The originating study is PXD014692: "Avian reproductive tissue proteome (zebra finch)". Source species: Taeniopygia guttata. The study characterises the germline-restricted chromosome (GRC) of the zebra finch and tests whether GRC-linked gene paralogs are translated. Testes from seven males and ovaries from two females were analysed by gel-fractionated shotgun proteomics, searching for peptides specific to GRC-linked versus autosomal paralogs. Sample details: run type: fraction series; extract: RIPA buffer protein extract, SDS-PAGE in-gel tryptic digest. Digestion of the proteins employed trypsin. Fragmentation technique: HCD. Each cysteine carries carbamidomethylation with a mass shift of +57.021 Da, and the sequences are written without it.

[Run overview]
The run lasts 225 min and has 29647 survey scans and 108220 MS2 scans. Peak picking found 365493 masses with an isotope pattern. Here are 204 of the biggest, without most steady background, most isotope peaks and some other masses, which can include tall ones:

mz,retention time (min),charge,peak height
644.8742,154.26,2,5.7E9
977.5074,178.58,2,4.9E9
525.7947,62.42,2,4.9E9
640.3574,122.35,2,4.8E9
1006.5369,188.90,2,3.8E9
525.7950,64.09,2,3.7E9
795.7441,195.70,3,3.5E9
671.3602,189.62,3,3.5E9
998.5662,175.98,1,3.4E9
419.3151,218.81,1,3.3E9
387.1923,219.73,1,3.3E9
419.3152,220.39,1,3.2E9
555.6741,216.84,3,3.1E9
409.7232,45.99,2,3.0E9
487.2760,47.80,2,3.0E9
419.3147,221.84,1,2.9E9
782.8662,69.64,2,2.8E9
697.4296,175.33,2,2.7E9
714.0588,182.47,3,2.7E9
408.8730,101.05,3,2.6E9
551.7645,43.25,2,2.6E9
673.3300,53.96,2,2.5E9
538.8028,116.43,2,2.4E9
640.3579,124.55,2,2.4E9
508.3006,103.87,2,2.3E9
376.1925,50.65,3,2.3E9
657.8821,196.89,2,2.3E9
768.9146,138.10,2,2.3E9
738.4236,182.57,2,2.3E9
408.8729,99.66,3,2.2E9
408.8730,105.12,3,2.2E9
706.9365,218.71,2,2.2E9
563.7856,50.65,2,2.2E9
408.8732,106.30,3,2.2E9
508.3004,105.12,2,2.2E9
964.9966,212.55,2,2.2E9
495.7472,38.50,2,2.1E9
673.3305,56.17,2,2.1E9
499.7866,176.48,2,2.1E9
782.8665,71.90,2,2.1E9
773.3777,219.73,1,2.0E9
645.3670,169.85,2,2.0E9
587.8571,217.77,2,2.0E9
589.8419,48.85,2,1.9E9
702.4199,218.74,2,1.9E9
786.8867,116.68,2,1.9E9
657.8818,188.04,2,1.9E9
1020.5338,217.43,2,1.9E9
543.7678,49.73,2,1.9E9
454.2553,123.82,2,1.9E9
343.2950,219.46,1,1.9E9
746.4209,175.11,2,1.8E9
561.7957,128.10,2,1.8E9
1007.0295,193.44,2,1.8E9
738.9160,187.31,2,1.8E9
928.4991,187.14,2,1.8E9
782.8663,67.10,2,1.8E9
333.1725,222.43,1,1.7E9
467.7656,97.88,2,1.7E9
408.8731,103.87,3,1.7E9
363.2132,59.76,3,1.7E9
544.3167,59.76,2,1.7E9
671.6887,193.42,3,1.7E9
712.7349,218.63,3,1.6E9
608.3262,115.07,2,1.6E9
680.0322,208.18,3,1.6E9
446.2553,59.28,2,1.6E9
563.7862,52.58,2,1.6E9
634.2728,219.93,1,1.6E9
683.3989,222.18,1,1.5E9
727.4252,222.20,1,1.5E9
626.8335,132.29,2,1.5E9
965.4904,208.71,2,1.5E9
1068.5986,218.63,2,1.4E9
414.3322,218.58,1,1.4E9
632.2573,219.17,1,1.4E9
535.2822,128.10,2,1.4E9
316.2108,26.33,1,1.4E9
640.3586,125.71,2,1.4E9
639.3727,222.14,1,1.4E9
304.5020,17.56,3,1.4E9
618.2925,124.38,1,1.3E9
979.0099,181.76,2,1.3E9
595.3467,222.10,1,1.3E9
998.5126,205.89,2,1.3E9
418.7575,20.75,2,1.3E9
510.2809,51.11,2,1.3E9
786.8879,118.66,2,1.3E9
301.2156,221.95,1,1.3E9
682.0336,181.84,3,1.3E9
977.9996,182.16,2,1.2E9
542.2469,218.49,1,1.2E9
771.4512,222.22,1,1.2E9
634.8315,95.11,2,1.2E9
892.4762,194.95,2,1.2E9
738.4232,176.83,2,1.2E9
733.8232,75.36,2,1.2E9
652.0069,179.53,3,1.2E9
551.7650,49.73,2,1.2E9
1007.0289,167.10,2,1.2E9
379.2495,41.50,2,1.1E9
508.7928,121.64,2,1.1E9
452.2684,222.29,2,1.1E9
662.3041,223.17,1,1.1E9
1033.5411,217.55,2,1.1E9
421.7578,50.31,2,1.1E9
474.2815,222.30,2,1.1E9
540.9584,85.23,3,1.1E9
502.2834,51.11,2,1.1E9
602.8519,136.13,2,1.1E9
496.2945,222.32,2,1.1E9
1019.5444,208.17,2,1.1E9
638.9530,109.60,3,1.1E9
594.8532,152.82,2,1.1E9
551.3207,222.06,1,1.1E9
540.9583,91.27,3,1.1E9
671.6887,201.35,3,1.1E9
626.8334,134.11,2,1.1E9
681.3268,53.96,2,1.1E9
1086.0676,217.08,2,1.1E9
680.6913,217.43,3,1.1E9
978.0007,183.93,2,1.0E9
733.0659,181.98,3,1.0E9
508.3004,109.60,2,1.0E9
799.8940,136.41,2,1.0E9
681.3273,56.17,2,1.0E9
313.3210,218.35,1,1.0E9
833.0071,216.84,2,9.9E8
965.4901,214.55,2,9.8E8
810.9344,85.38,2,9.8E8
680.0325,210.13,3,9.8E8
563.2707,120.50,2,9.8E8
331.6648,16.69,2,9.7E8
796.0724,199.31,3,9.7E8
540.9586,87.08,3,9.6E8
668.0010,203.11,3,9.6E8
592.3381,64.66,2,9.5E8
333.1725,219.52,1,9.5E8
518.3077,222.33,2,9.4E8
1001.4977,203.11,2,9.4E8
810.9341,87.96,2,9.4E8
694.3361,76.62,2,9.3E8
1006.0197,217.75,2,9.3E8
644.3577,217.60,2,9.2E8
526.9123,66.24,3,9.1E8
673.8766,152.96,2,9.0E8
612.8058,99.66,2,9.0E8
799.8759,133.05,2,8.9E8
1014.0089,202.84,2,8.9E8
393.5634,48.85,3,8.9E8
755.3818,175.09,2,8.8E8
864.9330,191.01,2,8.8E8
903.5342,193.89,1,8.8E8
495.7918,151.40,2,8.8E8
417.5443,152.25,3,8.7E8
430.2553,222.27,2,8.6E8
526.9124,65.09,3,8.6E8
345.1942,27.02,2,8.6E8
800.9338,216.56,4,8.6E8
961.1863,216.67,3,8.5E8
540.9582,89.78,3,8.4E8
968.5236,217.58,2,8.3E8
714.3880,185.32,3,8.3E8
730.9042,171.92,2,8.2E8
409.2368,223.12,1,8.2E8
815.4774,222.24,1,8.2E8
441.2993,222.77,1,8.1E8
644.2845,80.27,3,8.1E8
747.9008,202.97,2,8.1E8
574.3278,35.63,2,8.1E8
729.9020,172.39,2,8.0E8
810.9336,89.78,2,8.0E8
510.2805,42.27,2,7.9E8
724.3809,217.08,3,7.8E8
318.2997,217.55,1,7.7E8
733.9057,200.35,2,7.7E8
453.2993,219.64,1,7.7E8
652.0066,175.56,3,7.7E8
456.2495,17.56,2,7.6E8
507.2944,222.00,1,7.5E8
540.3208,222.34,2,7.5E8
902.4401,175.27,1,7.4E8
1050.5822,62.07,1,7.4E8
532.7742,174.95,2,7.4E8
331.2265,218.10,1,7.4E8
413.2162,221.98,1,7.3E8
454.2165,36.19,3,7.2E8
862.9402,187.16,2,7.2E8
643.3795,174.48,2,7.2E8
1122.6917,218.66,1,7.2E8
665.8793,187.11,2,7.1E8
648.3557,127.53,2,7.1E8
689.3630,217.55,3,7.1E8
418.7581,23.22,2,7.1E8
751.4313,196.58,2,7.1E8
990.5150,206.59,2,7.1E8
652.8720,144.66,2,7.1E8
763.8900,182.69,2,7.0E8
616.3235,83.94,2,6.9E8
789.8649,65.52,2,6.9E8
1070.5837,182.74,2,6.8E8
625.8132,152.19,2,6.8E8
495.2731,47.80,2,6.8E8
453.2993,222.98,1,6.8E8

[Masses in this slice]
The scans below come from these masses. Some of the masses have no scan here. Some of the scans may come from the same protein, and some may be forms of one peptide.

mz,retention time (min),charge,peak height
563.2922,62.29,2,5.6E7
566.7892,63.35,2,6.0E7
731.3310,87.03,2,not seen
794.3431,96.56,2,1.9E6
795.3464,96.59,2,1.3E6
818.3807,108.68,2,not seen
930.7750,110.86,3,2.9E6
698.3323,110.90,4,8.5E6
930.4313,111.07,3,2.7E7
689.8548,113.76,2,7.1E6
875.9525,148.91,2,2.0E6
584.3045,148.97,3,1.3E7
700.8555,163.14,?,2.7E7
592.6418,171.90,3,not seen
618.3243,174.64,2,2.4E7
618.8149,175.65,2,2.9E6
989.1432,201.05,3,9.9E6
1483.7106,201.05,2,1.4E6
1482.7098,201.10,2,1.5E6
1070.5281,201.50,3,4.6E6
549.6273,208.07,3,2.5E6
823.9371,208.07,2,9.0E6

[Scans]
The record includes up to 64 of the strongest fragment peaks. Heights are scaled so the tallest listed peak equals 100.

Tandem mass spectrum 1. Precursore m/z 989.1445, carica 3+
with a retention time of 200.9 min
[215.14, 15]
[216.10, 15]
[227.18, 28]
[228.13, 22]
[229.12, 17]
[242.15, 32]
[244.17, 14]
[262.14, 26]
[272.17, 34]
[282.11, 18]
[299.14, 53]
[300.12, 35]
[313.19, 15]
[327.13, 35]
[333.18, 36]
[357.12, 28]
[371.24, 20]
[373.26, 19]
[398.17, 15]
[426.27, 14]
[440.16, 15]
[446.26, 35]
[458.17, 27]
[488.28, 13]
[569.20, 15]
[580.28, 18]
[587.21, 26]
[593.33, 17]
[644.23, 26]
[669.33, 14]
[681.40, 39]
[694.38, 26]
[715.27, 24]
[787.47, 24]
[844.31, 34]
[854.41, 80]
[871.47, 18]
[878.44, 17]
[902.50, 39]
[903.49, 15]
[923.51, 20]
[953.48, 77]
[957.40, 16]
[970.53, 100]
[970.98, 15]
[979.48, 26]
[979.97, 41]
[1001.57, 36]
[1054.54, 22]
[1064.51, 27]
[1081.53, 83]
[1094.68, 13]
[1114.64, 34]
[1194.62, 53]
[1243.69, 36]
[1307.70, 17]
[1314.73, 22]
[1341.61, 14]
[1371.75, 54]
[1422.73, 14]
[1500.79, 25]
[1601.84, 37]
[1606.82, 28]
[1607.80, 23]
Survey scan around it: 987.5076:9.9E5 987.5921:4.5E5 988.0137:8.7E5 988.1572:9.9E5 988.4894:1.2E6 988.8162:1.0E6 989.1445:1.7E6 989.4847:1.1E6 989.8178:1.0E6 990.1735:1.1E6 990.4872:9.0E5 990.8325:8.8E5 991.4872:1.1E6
Identified fragments:
- 262.14: y2
- 282.11: PSD-H2O internal
- 299.14: a2
- 300.12: PSD internal
- 327.13: b2
- 333.18: y3
- 398.17: b3
- 446.26: y4
- 580.28: b5-H2O
- 593.33: y5
- 669.33: b6
- 694.38: y6
- 854.41: y7
- 953.48: y8
- 1064.51: y9-NH3
- 1081.53: y9
- 1194.62: y10
- 1307.70: y11
- 1422.73: y12
- 1606.82: y14
Top hit: YYASLASLNTCNPSDLLQVCTFLADK isolated at M+1 [0.95]

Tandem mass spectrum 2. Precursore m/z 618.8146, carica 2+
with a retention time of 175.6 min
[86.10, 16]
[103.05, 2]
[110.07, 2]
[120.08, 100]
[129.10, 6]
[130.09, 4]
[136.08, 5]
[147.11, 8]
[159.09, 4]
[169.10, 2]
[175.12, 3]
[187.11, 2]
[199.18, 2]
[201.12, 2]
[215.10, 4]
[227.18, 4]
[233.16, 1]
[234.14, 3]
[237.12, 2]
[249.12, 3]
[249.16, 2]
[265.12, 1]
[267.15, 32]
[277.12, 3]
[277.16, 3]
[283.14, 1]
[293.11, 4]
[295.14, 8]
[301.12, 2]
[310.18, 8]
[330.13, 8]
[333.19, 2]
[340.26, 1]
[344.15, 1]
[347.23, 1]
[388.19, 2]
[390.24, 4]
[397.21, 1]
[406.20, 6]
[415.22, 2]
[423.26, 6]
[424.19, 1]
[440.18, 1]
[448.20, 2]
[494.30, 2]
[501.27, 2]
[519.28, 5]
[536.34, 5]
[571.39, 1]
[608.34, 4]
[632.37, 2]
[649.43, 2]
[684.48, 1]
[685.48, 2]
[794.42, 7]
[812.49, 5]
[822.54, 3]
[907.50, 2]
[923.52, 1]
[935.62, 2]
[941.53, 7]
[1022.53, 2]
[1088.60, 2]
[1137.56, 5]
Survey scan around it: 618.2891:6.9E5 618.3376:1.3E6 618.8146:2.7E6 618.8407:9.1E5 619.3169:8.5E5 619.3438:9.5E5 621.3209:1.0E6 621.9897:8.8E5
Identified fragments:
- 86.10: L/I immonium
- 120.08: F immonium
- 129.10: y1-H2O
- 130.09: y1-NH3
- 147.11: y1
- 159.09: W immonium
- 187.11: a2
- 201.12: LS internal
- 215.10: b2
- 234.14: y2
- 330.13: b3
- 344.15: N[Deamidated]DI internal
- 347.23: y3
- 448.20: WNF internal
- 494.30: y4
- 608.34: y5
- 794.42: y6
- 907.50: y7
- 1022.53: y8
- 1137.56: y9
Top hit: VN[Deamidated]DIWNFLSK [0.99]

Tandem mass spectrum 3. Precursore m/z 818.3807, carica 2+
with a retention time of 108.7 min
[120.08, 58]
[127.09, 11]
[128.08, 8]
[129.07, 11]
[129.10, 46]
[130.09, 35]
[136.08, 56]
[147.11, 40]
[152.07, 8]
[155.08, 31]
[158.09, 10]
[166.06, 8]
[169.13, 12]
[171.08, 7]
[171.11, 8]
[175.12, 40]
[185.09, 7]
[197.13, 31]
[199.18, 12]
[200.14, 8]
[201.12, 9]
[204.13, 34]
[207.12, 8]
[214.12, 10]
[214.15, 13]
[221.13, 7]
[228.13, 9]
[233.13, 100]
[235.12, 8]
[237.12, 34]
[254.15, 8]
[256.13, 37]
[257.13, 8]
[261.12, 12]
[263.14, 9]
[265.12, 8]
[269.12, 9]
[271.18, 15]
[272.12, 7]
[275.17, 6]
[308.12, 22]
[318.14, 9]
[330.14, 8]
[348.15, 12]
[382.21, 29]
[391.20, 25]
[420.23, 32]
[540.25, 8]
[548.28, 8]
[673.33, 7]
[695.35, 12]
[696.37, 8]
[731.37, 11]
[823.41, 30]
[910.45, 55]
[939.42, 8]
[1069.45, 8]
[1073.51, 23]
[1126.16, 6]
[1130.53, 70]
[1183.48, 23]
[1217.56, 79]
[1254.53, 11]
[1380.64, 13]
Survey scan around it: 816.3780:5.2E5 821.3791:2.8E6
Identified fragments:
- 120.08: F immonium
- 127.09: GP-CO internal
- 129.07: GA internal
- 129.10: y1-H2O
- 130.09: y1-NH3
- 136.08: Y immonium
- 147.11: y1
- 155.08: GP internal
- 228.13: a3
- 233.13: PY-CO internal
- 256.13: b3
- 261.12: PY internal
- 308.12: YSG internal
- 318.14: GPY internal
- 348.15: PYS internal
- 420.23: y3
- 548.28: y4
- 695.35: y5
- 823.41: y7
- 910.45: y8
- 1073.51: y9
- 1130.53: y10
- 1217.56: y11
- 1380.64: y12
Top hit: TGPYSGYSGAFQCLK [0.99]

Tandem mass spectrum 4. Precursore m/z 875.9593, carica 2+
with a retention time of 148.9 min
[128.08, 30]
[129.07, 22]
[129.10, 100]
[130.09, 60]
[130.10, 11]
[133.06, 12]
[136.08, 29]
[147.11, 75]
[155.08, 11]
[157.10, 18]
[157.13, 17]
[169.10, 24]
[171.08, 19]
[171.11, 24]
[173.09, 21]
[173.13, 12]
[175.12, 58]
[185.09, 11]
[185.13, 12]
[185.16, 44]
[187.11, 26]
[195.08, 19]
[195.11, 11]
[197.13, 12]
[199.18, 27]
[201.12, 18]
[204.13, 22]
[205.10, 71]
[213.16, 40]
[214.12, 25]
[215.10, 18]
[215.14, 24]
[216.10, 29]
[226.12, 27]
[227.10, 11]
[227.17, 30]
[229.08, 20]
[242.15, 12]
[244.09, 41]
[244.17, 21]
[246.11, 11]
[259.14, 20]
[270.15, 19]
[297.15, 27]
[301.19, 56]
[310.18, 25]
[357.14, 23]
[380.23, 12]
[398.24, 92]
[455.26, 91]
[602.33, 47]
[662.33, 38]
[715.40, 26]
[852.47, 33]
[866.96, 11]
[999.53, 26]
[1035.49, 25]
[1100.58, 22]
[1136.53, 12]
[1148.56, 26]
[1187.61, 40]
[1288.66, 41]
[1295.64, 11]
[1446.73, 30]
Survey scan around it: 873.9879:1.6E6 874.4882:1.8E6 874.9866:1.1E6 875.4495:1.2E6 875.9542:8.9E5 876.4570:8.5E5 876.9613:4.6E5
Identified fragments:
- 129.10: y1-H2O
- 130.09: y1-NH3
- 147.11: y1
- 155.08: GP internal
- 157.10: GV internal
- 187.11: y2-NH3
- 195.11: PP internal
- 204.13: y2
- 205.10: b2
- 214.12: GVG internal
- 301.19: y3
- 398.24: y4
- 455.26: y5
- 602.33: y6
- 715.40: y7
- 852.47: y8
- 999.53: y9
- 1035.49: b10
- 1100.58: y10
- 1148.56: b11
- 1187.61: y11
- 1288.66: y12
- 1295.64: b12
- 1446.73: y14
Top hit: FGVGTTSTFHLFGPPGK isolated at M+1 [0.99]

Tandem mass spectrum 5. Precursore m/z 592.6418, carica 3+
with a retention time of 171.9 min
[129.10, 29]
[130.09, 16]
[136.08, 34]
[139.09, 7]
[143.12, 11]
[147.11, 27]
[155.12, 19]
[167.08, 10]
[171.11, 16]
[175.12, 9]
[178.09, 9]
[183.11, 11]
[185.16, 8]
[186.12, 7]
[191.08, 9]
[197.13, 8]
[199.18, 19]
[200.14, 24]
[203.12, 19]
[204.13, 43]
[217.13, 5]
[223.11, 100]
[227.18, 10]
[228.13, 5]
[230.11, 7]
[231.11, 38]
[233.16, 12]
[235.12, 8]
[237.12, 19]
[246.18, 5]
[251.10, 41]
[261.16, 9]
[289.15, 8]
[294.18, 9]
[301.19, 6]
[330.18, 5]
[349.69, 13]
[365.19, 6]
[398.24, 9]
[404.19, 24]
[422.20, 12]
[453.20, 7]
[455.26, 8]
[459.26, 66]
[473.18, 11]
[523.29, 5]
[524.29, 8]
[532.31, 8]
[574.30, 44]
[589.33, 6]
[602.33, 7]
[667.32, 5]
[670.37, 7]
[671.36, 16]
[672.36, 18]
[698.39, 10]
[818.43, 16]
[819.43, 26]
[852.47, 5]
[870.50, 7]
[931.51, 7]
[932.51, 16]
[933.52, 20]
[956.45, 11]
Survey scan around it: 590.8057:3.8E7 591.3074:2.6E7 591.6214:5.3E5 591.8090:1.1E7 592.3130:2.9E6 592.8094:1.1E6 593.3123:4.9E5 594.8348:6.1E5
Identified fragments:
- 129.10: y1-H2O
- 130.09: y1-NH3
- 147.11: y1
- 186.12: y2-H2O
- 203.12: a2
- 204.13: y2
- 228.13: y5^2
- 231.11: b2
- 301.19: y3
- 330.18: b3
- 349.69: y7-NH3^2
- 398.24: y4
- 455.26: y5
- 602.33: y6
- 698.39: y7-NH3
- 852.47: y8
Top hit: [Delta:H(2)C(2)]-FGVGTTSTFHLFGPPGK [0.90]

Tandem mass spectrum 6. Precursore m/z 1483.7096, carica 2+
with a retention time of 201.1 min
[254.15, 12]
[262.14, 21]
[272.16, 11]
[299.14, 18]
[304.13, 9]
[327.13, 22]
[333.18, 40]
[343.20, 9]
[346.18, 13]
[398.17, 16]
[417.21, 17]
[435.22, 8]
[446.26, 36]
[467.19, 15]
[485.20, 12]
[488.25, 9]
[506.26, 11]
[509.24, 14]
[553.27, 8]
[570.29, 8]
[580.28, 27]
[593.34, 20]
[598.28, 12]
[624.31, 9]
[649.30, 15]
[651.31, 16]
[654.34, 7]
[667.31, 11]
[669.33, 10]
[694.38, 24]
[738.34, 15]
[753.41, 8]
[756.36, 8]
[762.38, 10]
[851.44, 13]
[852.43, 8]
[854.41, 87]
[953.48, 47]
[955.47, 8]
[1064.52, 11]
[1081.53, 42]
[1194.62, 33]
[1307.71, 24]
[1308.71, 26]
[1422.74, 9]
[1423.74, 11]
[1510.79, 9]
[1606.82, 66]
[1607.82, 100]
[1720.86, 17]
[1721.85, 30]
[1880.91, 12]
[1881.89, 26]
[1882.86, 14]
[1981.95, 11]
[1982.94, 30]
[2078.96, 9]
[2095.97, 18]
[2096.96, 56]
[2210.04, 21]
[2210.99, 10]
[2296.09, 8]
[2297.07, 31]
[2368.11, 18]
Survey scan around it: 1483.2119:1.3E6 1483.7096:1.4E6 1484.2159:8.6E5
Identified fragments:
- 254.15: ASL-H2O internal
- 262.14: y2
- 272.16: ASL internal
- 299.14: a2
- 327.13: b2
- 333.18: y3
- 343.20: ASLA internal
- 398.17: b3
- 435.22: YASL internal
- 446.26: y4
- 467.19: b4-H2O
- 485.20: b4
- 570.29: a5
- 580.28: b5-H2O
- 593.34: y5
- 598.28: b5
- 651.31: b6-H2O
- 654.34: PSDLLQ internal
- 669.33: b6
- 694.38: y6
- 738.34: b7-H2O
- 756.36: b7
- 851.44: b8-H2O
- 852.43: y15-H2O^2
- 854.41: y7
- 953.48: y8
- 1064.52: y9-NH3
- 1081.53: y9
- 1194.62: y10
- 1307.71: y11
- 1308.71: y11 M+1
- 1422.74: y12
- 1423.74: y12 M+1
- 1606.82: y14
- 1607.82: y14 M+1
- 1721.85: y15
- 1881.89: y16
- 1982.94: y17
- 2078.96: y18-H2O
- 2096.96: y18
- 2210.04: y19
- 2297.07: y20
- 2368.11: y21
Top hit: YYASLASLNTCN[Deamidated]PSDLLQVCTFLADK isolated at M+1 [0.45]; YYASLASLN[Deamidated]TCNPSDLLQVCTFLADK isolated at M+1 [0.45]

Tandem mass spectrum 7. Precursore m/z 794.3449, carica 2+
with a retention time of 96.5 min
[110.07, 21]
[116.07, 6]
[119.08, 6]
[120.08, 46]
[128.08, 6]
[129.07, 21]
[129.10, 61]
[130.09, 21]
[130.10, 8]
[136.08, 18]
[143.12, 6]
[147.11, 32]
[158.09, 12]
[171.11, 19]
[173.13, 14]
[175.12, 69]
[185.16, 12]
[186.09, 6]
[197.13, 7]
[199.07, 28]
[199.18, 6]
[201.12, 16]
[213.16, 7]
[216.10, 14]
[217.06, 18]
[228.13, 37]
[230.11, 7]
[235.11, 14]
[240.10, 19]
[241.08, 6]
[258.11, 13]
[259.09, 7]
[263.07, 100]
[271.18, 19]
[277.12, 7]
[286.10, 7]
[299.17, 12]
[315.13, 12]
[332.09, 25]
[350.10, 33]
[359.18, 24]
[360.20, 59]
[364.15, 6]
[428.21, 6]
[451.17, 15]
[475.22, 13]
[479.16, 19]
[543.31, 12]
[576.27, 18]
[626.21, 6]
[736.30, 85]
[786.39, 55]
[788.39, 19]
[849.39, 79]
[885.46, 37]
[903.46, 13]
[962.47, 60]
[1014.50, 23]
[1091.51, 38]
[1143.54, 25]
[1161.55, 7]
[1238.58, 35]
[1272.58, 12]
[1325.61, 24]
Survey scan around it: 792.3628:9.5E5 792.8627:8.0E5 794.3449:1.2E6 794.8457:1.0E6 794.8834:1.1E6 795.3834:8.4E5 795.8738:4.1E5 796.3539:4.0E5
Identified fragments:
- 120.08: F immonium
- 158.09: y1-NH3
- 175.12: y1
- 186.09: GQ internal
- 199.07: b2-CH4SO
- 235.11: SF internal
- 263.07: b2
- 277.12: FE internal
- 286.10: b3-CH4SO
- 332.09: b3-H2O
- 350.10: b3
- 360.20: y3
- 364.15: SFE internal
- 475.22: y4
- 479.16: b4-H2O
- 576.27: y5
- 626.21: b5
- 736.30: y6
- 849.39: y7
- 962.47: y8
- 1091.51: y9
- 1238.58: y10
- 1325.61: y11
Top hit: M[Oxidation]DSFELLCTDGQR [0.99]

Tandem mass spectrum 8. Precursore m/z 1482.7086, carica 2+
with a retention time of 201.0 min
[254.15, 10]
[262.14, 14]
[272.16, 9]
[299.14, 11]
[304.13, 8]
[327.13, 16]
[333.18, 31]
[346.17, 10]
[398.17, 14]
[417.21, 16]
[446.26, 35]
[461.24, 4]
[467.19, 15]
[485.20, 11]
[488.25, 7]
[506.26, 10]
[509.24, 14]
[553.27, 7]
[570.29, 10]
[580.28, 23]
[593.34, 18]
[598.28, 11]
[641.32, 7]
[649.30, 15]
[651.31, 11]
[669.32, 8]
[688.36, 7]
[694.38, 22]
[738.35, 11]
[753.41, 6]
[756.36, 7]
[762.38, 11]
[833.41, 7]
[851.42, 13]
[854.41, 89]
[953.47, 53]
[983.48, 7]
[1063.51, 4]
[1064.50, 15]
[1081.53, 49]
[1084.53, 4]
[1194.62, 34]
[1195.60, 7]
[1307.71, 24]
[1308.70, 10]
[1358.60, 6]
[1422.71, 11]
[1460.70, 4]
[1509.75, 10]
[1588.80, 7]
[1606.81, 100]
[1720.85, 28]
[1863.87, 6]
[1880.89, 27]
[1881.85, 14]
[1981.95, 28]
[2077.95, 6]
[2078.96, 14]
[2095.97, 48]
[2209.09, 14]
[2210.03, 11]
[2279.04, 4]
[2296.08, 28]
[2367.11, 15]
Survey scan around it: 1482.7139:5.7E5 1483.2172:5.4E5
Identified fragments:
- 254.15: ASL-H2O internal
- 262.14: y2
- 272.16: ASL internal
- 299.14: a2
- 327.13: b2
- 333.18: y3
- 398.17: b3
- 446.26: y4
- 467.19: b4-H2O
- 485.20: b4
- 570.29: a5
- 580.28: b5-H2O
- 593.34: y5
- 598.28: b5
- 641.32: a6
- 651.31: b6-H2O
- 669.32: b6
- 694.38: y6
- 738.35: b7-H2O
- 756.36: b7
- 851.42: b8-H2O
- 854.41: y7
- 953.47: y8
- 983.48: b9
- 1063.51: y9-H2O
- 1064.50: y9-NH3
- 1081.53: y9
- 1084.53: b10
- 1194.62: y10
- 1307.71: y11
- 1358.60: b12
- 1422.71: y12
- 1509.75: y13
- 1588.80: y14-H2O
- 1606.81: y14
- 1720.85: y15
- 1863.87: y16-NH3
- 1880.89: y16
- 1981.95: y17
- 2077.95: y18-H2O
- 2078.96: y18-NH3
- 2095.97: y18
- 2279.04: y20-NH3
- 2296.08: y20
- 2367.11: y21
Top hit: YYASLASLNTCNPSDLLQVCTFLADK [0.99]

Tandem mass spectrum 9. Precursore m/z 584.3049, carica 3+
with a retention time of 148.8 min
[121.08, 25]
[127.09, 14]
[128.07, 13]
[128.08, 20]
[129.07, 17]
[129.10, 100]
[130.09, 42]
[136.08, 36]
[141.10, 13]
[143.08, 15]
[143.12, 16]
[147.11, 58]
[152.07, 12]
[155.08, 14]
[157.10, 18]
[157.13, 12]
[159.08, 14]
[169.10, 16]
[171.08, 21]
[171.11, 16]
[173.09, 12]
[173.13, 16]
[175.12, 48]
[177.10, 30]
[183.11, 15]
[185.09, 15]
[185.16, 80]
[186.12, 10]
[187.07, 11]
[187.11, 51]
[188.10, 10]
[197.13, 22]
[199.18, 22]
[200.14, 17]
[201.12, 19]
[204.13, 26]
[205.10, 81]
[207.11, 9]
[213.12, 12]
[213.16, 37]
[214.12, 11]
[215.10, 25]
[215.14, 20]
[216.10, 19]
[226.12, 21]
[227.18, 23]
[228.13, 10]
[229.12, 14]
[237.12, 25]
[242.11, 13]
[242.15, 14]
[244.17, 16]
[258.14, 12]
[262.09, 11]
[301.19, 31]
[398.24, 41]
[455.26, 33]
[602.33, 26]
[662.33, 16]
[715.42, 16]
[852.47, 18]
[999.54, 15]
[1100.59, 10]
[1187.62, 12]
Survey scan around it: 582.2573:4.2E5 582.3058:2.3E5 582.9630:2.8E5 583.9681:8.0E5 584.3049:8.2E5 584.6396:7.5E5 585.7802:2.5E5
Identified fragments:
- 129.10: y1-H2O
- 130.09: y1-NH3
- 147.11: y1
- 177.10: a2
- 186.12: y2-H2O
- 187.11: y2-NH3
- 204.13: y2
- 205.10: b2
- 214.12: GVG internal
- 228.13: y5^2
- 258.14: VGT internal
- 301.19: y3
- 398.24: y4
- 455.26: y5
- 602.33: y6
- 852.47: y8
- 999.54: y9
- 1100.59: y10
- 1187.62: y11
Top hit: FGVGTTSTFHLFGPPGK isolated at M+1 [0.99]

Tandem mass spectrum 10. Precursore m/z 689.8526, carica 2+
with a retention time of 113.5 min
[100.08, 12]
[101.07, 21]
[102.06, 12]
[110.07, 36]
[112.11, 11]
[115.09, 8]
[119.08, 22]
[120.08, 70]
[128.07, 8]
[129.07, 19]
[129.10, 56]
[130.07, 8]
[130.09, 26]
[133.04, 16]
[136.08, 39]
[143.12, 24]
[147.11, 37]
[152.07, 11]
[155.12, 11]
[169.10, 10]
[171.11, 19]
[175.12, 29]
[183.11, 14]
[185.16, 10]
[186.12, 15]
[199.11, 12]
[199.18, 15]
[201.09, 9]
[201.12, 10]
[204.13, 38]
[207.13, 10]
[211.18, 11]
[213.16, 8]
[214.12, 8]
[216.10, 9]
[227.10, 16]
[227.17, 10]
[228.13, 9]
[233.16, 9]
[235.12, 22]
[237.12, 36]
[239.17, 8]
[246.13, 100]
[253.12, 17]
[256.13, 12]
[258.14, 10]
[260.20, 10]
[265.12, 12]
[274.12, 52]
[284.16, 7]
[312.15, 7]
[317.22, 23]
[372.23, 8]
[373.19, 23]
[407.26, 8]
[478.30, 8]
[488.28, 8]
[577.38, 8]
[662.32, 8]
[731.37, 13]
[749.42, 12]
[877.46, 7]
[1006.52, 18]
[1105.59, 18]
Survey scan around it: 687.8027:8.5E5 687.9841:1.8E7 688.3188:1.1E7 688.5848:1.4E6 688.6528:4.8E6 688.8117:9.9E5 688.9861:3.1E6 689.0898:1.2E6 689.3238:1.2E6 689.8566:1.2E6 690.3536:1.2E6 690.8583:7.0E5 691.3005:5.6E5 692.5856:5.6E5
Identified fragments:
- 101.07: Q immonium
- 102.06: E immonium
- 120.08: F immonium
- 129.10: y1-H2O
- 130.09: y1-NH3
- 133.04: a1
- 147.11: y1
- 246.13: a2
- 260.20: y2
- 274.12: b2
- 373.19: b3
- 407.26: y3
- 478.30: y4
- 577.38: y5
- 749.42: y7
- 877.46: y8
- 1006.52: y9
- 1105.59: y10
Top hit: CLVEQGDVAFIK [0.99]

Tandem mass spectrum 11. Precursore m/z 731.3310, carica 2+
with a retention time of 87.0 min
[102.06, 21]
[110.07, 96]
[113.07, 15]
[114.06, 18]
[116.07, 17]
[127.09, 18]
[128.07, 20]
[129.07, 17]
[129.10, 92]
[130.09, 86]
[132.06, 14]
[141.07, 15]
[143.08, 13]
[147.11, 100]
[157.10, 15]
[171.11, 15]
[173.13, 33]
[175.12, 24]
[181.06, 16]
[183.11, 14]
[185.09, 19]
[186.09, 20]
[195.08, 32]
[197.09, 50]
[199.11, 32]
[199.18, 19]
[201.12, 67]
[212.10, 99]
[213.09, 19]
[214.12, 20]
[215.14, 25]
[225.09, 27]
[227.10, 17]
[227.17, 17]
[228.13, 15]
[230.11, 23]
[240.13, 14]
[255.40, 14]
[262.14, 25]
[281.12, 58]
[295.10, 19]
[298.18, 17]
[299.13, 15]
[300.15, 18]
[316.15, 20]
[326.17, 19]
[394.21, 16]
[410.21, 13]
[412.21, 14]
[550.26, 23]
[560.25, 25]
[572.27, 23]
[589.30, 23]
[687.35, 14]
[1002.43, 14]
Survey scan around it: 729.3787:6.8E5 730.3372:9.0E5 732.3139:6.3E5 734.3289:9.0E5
Identified fragments: none made
Top hit: unassigned

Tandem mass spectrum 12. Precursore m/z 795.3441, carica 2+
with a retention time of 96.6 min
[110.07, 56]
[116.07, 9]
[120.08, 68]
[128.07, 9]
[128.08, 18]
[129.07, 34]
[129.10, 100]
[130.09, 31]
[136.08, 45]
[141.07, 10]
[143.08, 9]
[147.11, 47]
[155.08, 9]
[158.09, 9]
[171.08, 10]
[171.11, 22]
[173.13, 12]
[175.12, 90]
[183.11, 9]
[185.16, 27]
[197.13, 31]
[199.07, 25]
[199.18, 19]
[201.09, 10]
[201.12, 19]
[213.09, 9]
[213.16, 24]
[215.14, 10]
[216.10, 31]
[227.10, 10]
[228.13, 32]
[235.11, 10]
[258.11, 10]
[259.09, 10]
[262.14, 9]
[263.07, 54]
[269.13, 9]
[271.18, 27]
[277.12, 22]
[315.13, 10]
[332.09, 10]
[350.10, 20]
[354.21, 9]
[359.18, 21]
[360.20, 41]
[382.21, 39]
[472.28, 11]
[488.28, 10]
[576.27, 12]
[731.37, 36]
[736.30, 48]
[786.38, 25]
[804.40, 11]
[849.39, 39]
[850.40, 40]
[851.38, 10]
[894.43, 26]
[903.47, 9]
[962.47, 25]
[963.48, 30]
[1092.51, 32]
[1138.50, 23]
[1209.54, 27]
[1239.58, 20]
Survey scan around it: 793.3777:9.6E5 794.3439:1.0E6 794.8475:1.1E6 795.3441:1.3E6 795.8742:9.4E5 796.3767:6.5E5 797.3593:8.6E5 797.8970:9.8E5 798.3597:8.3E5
Identified fragments:
- 120.08: F immonium
- 158.09: y1-NH3
- 175.12: y1
- 199.07: b2-CH4SO
- 263.07: b2
- 332.09: b3-H2O
- 350.10: b3
- 360.20: y3
- 576.27: y5
- 736.30: y6
- 849.39: y7
- 850.40: y7 M+1
- 962.47: y8
- 963.48: y8 M+1
Top hit: M[Oxidation]DSFELLCTDGQR isolated at M+2 [0.99]

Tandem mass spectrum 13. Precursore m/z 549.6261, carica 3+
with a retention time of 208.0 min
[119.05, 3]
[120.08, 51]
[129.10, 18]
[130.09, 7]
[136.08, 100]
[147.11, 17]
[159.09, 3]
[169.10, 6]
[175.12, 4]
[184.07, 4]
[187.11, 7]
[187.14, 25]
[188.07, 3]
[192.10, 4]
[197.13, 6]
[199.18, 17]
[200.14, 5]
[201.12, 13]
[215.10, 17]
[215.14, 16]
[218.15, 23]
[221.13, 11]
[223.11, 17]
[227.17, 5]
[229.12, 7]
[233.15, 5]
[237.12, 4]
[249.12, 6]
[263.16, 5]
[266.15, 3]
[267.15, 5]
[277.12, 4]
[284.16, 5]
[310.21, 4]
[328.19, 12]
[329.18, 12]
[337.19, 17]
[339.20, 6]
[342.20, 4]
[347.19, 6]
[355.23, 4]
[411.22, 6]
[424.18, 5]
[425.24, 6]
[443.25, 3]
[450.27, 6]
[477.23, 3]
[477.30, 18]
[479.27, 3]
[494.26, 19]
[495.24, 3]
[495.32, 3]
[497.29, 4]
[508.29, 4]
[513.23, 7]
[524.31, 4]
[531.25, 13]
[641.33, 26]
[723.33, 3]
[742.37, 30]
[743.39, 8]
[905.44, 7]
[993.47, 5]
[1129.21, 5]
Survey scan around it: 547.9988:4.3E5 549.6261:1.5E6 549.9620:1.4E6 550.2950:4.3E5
Identified fragments:
- 120.08: F immonium
- 129.10: y1-H2O
- 130.09: y1-NH3
- 136.08: Y immonium
- 147.11: y1
- 187.11: a2
- 187.14: IT-CO internal
- 197.13: IT-H2O internal
- 199.18: LI-CO internal
- 200.14: y2-H2O
- 201.12: y2-NH3
- 215.10: b2
- 215.14: IT internal
- 218.15: y2
- 221.13: TF-CO internal
- 227.17: LI internal
- 229.12: DL internal
- 249.12: TF internal
- 277.12: FE internal
- 328.19: b3
- 329.18: y3-H2O
- 342.20: DLI internal
- 347.19: y3
- 424.18: FFE internal
- 443.25: DLIT internal
- 477.23: y4-NH3
- 494.26: y4
- 524.31: b5-H2O
- 641.33: y5
- 742.37: y6
- 905.44: y7
Top hit: VDLITLSYTFFEAK [0.99]

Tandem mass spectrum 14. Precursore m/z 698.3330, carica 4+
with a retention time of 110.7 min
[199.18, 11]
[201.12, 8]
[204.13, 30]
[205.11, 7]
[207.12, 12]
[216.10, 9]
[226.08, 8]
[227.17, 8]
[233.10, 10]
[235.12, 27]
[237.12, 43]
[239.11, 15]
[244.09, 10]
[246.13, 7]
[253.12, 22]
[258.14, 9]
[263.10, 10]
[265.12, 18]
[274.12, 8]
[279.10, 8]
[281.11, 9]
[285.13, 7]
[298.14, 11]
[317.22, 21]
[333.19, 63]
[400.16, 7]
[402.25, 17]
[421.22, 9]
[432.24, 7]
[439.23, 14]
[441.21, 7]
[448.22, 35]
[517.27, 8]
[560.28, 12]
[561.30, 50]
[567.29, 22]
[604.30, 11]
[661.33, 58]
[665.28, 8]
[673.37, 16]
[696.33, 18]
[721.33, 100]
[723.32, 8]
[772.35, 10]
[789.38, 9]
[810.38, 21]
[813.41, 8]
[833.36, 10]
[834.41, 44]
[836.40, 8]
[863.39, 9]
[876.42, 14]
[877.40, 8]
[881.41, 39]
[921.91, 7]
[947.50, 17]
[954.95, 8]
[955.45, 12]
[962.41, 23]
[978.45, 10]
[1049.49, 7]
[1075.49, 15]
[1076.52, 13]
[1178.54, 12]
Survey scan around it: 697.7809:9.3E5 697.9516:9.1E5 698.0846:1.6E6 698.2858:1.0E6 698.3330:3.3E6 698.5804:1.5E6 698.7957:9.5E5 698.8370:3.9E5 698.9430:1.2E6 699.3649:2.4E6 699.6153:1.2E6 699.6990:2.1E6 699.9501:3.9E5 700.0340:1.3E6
Identified fragments:
- 199.18: LL-CO internal
- 201.12: TV internal
- 216.10: y4-NH3^2
- 226.08: EN-H2O internal
- 227.17: LL internal
- 239.11: b2
- 244.09: EN internal
- 246.13: LC-CO internal
- 258.14: EK internal
- 274.12: LC internal
- 298.14: PAE internal
- 333.19: y3
- 421.22: b4-H2O
- 439.23: b4
- 441.21: b8^2
- 448.22: y4
- 561.30: y5
- 567.29: b5
- 696.33: b6
- 721.33: y6
- 810.38: b7
- 834.41: y7
- 863.39: b8-H2O
- 881.41: b8
- 921.91: b16^2
- 947.50: y8
- 954.95: y16^2
- 955.45: y16^2 M+1
- 1049.49: b10
- 1178.54: b11
Top hit: HTTVQENAPAEKDEYELLCLDGTR isolated at M+1 [0.99]

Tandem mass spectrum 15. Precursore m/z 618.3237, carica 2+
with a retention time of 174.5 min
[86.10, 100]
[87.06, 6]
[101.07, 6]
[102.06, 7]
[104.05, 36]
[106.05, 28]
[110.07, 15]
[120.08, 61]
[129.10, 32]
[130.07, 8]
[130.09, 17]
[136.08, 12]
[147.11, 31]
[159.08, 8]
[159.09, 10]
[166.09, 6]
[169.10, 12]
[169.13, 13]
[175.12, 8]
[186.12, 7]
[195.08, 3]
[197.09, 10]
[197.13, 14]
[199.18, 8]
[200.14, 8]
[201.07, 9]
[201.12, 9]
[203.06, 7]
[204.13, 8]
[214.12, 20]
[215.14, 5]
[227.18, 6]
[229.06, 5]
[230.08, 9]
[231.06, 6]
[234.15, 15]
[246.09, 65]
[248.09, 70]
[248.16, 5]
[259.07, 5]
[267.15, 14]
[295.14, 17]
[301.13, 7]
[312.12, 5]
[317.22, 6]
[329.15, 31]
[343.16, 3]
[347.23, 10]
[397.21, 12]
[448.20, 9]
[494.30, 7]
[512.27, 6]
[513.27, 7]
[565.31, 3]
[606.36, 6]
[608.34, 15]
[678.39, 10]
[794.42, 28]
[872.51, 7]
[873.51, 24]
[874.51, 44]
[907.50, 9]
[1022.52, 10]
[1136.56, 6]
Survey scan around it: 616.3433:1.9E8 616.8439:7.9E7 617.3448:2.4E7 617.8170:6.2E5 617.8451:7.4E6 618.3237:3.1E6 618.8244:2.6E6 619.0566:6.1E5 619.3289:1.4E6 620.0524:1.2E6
Relative to scan 2, this peptide measures about 0.98 Da lighter. Shared peaks include scan 2's y1, y2, y3, y4, y5, y6, y7 and y8. Moved by the same mass: scan 2's b2 to 214.12, b3 to 329.15, y9 to 1136.56.
Identified fragments:
- 86.10: L/I immonium
- 87.06: N immonium
- 120.08: F immonium
- 129.10: y1-H2O
- 130.09: y1-NH3
- 147.11: y1
- 159.09: W immonium
- 186.12: a2
- 197.09: b2-NH3
- 214.12: b2
- 234.15: y2
- 312.12: b3-NH3
- 329.15: b3
- 343.16: NDI internal
- 347.23: y3
- 448.20: WNF internal
- 494.30: y4
- 608.34: y5
- 794.42: y6
- 907.50: y7
- 1022.52: y8
- 1136.56: y9
Top hit: VNDIWNFLSK [0.99]

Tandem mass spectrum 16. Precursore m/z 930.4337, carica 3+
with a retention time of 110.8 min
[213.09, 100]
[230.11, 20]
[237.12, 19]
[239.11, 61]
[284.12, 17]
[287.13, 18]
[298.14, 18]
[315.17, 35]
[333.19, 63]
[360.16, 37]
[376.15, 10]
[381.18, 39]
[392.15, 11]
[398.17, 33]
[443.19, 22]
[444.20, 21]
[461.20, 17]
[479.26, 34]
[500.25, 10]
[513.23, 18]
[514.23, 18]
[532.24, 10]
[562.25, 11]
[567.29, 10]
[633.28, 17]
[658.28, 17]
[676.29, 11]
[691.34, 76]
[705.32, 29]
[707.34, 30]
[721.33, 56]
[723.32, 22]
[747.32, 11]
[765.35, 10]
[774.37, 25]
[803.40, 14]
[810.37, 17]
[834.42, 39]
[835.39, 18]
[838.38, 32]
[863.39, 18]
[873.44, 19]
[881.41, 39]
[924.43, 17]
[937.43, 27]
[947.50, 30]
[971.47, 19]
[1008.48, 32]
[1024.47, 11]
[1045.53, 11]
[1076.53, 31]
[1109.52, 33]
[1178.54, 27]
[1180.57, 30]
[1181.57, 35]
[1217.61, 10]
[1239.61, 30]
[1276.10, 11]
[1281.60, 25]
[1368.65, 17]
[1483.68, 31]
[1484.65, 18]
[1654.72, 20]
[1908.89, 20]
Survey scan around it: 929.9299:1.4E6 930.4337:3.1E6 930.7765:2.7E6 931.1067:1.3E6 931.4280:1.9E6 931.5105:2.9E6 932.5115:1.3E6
Identified fragments:
- 239.11: b2
- 298.14: PAE internal
- 333.19: y3
- 443.19: QENA internal
- 567.29: b5
- 721.33: y6
- 810.37: b7
- 834.42: y7
- 863.39: b8-H2O
- 881.41: b8
- 924.43: precursor-H2O^3
- 947.50: y8
- 1076.53: y9
- 1178.54: b11
- 1239.61: y10
- 1276.10: y22^2
- 1368.65: y11
- 1483.68: y12
- 1908.89: y16
Top hit: HTTVQENAPAEKDEYELLCLDGTR [0.90]

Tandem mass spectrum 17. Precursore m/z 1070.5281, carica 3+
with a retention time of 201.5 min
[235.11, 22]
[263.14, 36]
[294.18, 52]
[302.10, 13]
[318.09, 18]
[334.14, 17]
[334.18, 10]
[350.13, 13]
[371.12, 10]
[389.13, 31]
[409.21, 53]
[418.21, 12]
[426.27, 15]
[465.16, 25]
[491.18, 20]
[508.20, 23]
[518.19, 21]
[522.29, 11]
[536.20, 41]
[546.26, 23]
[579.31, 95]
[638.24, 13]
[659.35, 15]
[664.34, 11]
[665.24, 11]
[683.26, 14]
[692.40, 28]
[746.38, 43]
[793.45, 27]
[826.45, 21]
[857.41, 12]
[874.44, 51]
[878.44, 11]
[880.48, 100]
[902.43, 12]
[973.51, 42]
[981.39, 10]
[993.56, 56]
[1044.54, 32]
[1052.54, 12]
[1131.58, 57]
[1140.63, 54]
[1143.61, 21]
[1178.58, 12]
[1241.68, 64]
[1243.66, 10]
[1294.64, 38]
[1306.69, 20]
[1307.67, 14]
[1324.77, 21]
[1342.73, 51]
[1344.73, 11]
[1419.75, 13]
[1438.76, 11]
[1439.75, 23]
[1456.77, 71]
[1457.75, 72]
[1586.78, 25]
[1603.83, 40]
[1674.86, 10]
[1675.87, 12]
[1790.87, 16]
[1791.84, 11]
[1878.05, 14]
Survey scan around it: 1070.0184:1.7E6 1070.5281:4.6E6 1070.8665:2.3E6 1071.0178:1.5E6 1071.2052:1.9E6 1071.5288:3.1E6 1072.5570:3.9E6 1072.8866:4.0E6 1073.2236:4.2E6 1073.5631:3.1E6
Identified fragments:
- 334.14: GFE internal
- 334.18: YLG internal
- 418.21: y3
- 426.27: b4
- 546.26: y4
- 659.35: y5
- 746.38: y6
- 857.41: y7-NH3
- 874.44: y7
- 973.51: y8
- 1044.54: y9
- 1131.58: y10
- 1143.61: b10
- 1294.64: y11
- 1419.75: b12
Top hit: KIPSLM[Oxidation]DTQLYLGFEYYSAVQSLQQDR [0.99]
Another precursor seems to contribute: FSDDAFNTTFISTIGIDFK/2 at m/z 1070.02, with b2 235.11, y2 294.18, b3 350.13, y3 409.21, b4 465.16, y4 522.29, b5 536.20, y5 579.31, b6 683.26, y6 692.40, y7 793.45, y8 880.48, y9 993.56, y10 1140.63, y11 1241.68, y12 1342.73, y13 1456.77, y14 1603.83

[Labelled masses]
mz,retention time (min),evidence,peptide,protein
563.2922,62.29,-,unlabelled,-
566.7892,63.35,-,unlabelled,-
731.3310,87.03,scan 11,unlabelled,-
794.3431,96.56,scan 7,M[Oxidation]DSFELLCTDGQR,Ovotransferrin (H0Z885)
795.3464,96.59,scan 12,M[Oxidation]DSFELLCTDGQR isolated at M+2,Ovotransferrin (H0Z885)
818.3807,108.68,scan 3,TGPYSGYSGAFQCLK,Ovotransferrin (H0Z885)
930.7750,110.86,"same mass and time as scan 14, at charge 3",HTTVQENAPAEKDEYELLCLDGTR isolated at M+1,Ovotransferrin (H0Z885)
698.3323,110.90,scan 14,HTTVQENAPAEKDEYELLCLDGTR isolated at M+1,Ovotransferrin (H0Z885)
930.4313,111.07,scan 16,HTTVQENAPAEKDEYELLCLDGTR,Ovotransferrin (H0Z885)
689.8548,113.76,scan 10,CLVEQGDVAFIK,Ovotransferrin (H0Z885)
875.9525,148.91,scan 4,FGVGTTSTFHLFGPPGK isolated at M+1,Ovotransferrin (H0Z885)
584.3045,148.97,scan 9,FGVGTTSTFHLFGPPGK isolated at M+1,Ovotransferrin (H0Z885)
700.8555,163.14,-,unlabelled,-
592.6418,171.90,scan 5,[Delta:H(2)C(2)]-FGVGTTSTFHLFGPPGK,Ovotransferrin (H0Z885)
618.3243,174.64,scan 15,VNDIWNFLSK,Ovotransferrin (H0Z885)
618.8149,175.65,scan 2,VN[Deamidated]DIWNFLSK,Ovotransferrin (H0Z885)
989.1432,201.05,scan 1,YYASLASLNTCNPSDLLQVCTFLADK isolated at M+1,Ovotransferrin (H0Z885)
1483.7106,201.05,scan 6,YYASLASLNTCN[Deamidated]PSDLLQVCTFLADK isolated at M+1 (uncertain),Ovotransferrin (H0Z885)
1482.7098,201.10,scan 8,YYASLASLNTCNPSDLLQVCTFLADK,Ovotransferrin (H0Z885)
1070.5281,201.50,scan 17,KIPSLM[Oxidation]DTQLYLGFEYYSAVQSLQQDR,Ovotransferrin (H0Z885)
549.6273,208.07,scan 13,VDLITLSYTFFEAK,"Cytochrome c oxidase assembly protein COX11, mitochondrial (A0A674HI19)"
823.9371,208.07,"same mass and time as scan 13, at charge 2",VDLITLSYTFFEAK,"Cytochrome c oxidase assembly protein COX11, mitochondrial (A0A674HI19)"

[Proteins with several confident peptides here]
- Scans 1, 2, 3, 4, 5, 6, 7, 8, 9, 10, 12, 14, 15, 16 and 17: 8 peptides of Ovotransferrin (TF, H0Z885). These scans cover residues 204-218, 229-252, 279-288, 293-309, 328-354, 549-560, 582-594 and 680-705 of its 705 residues.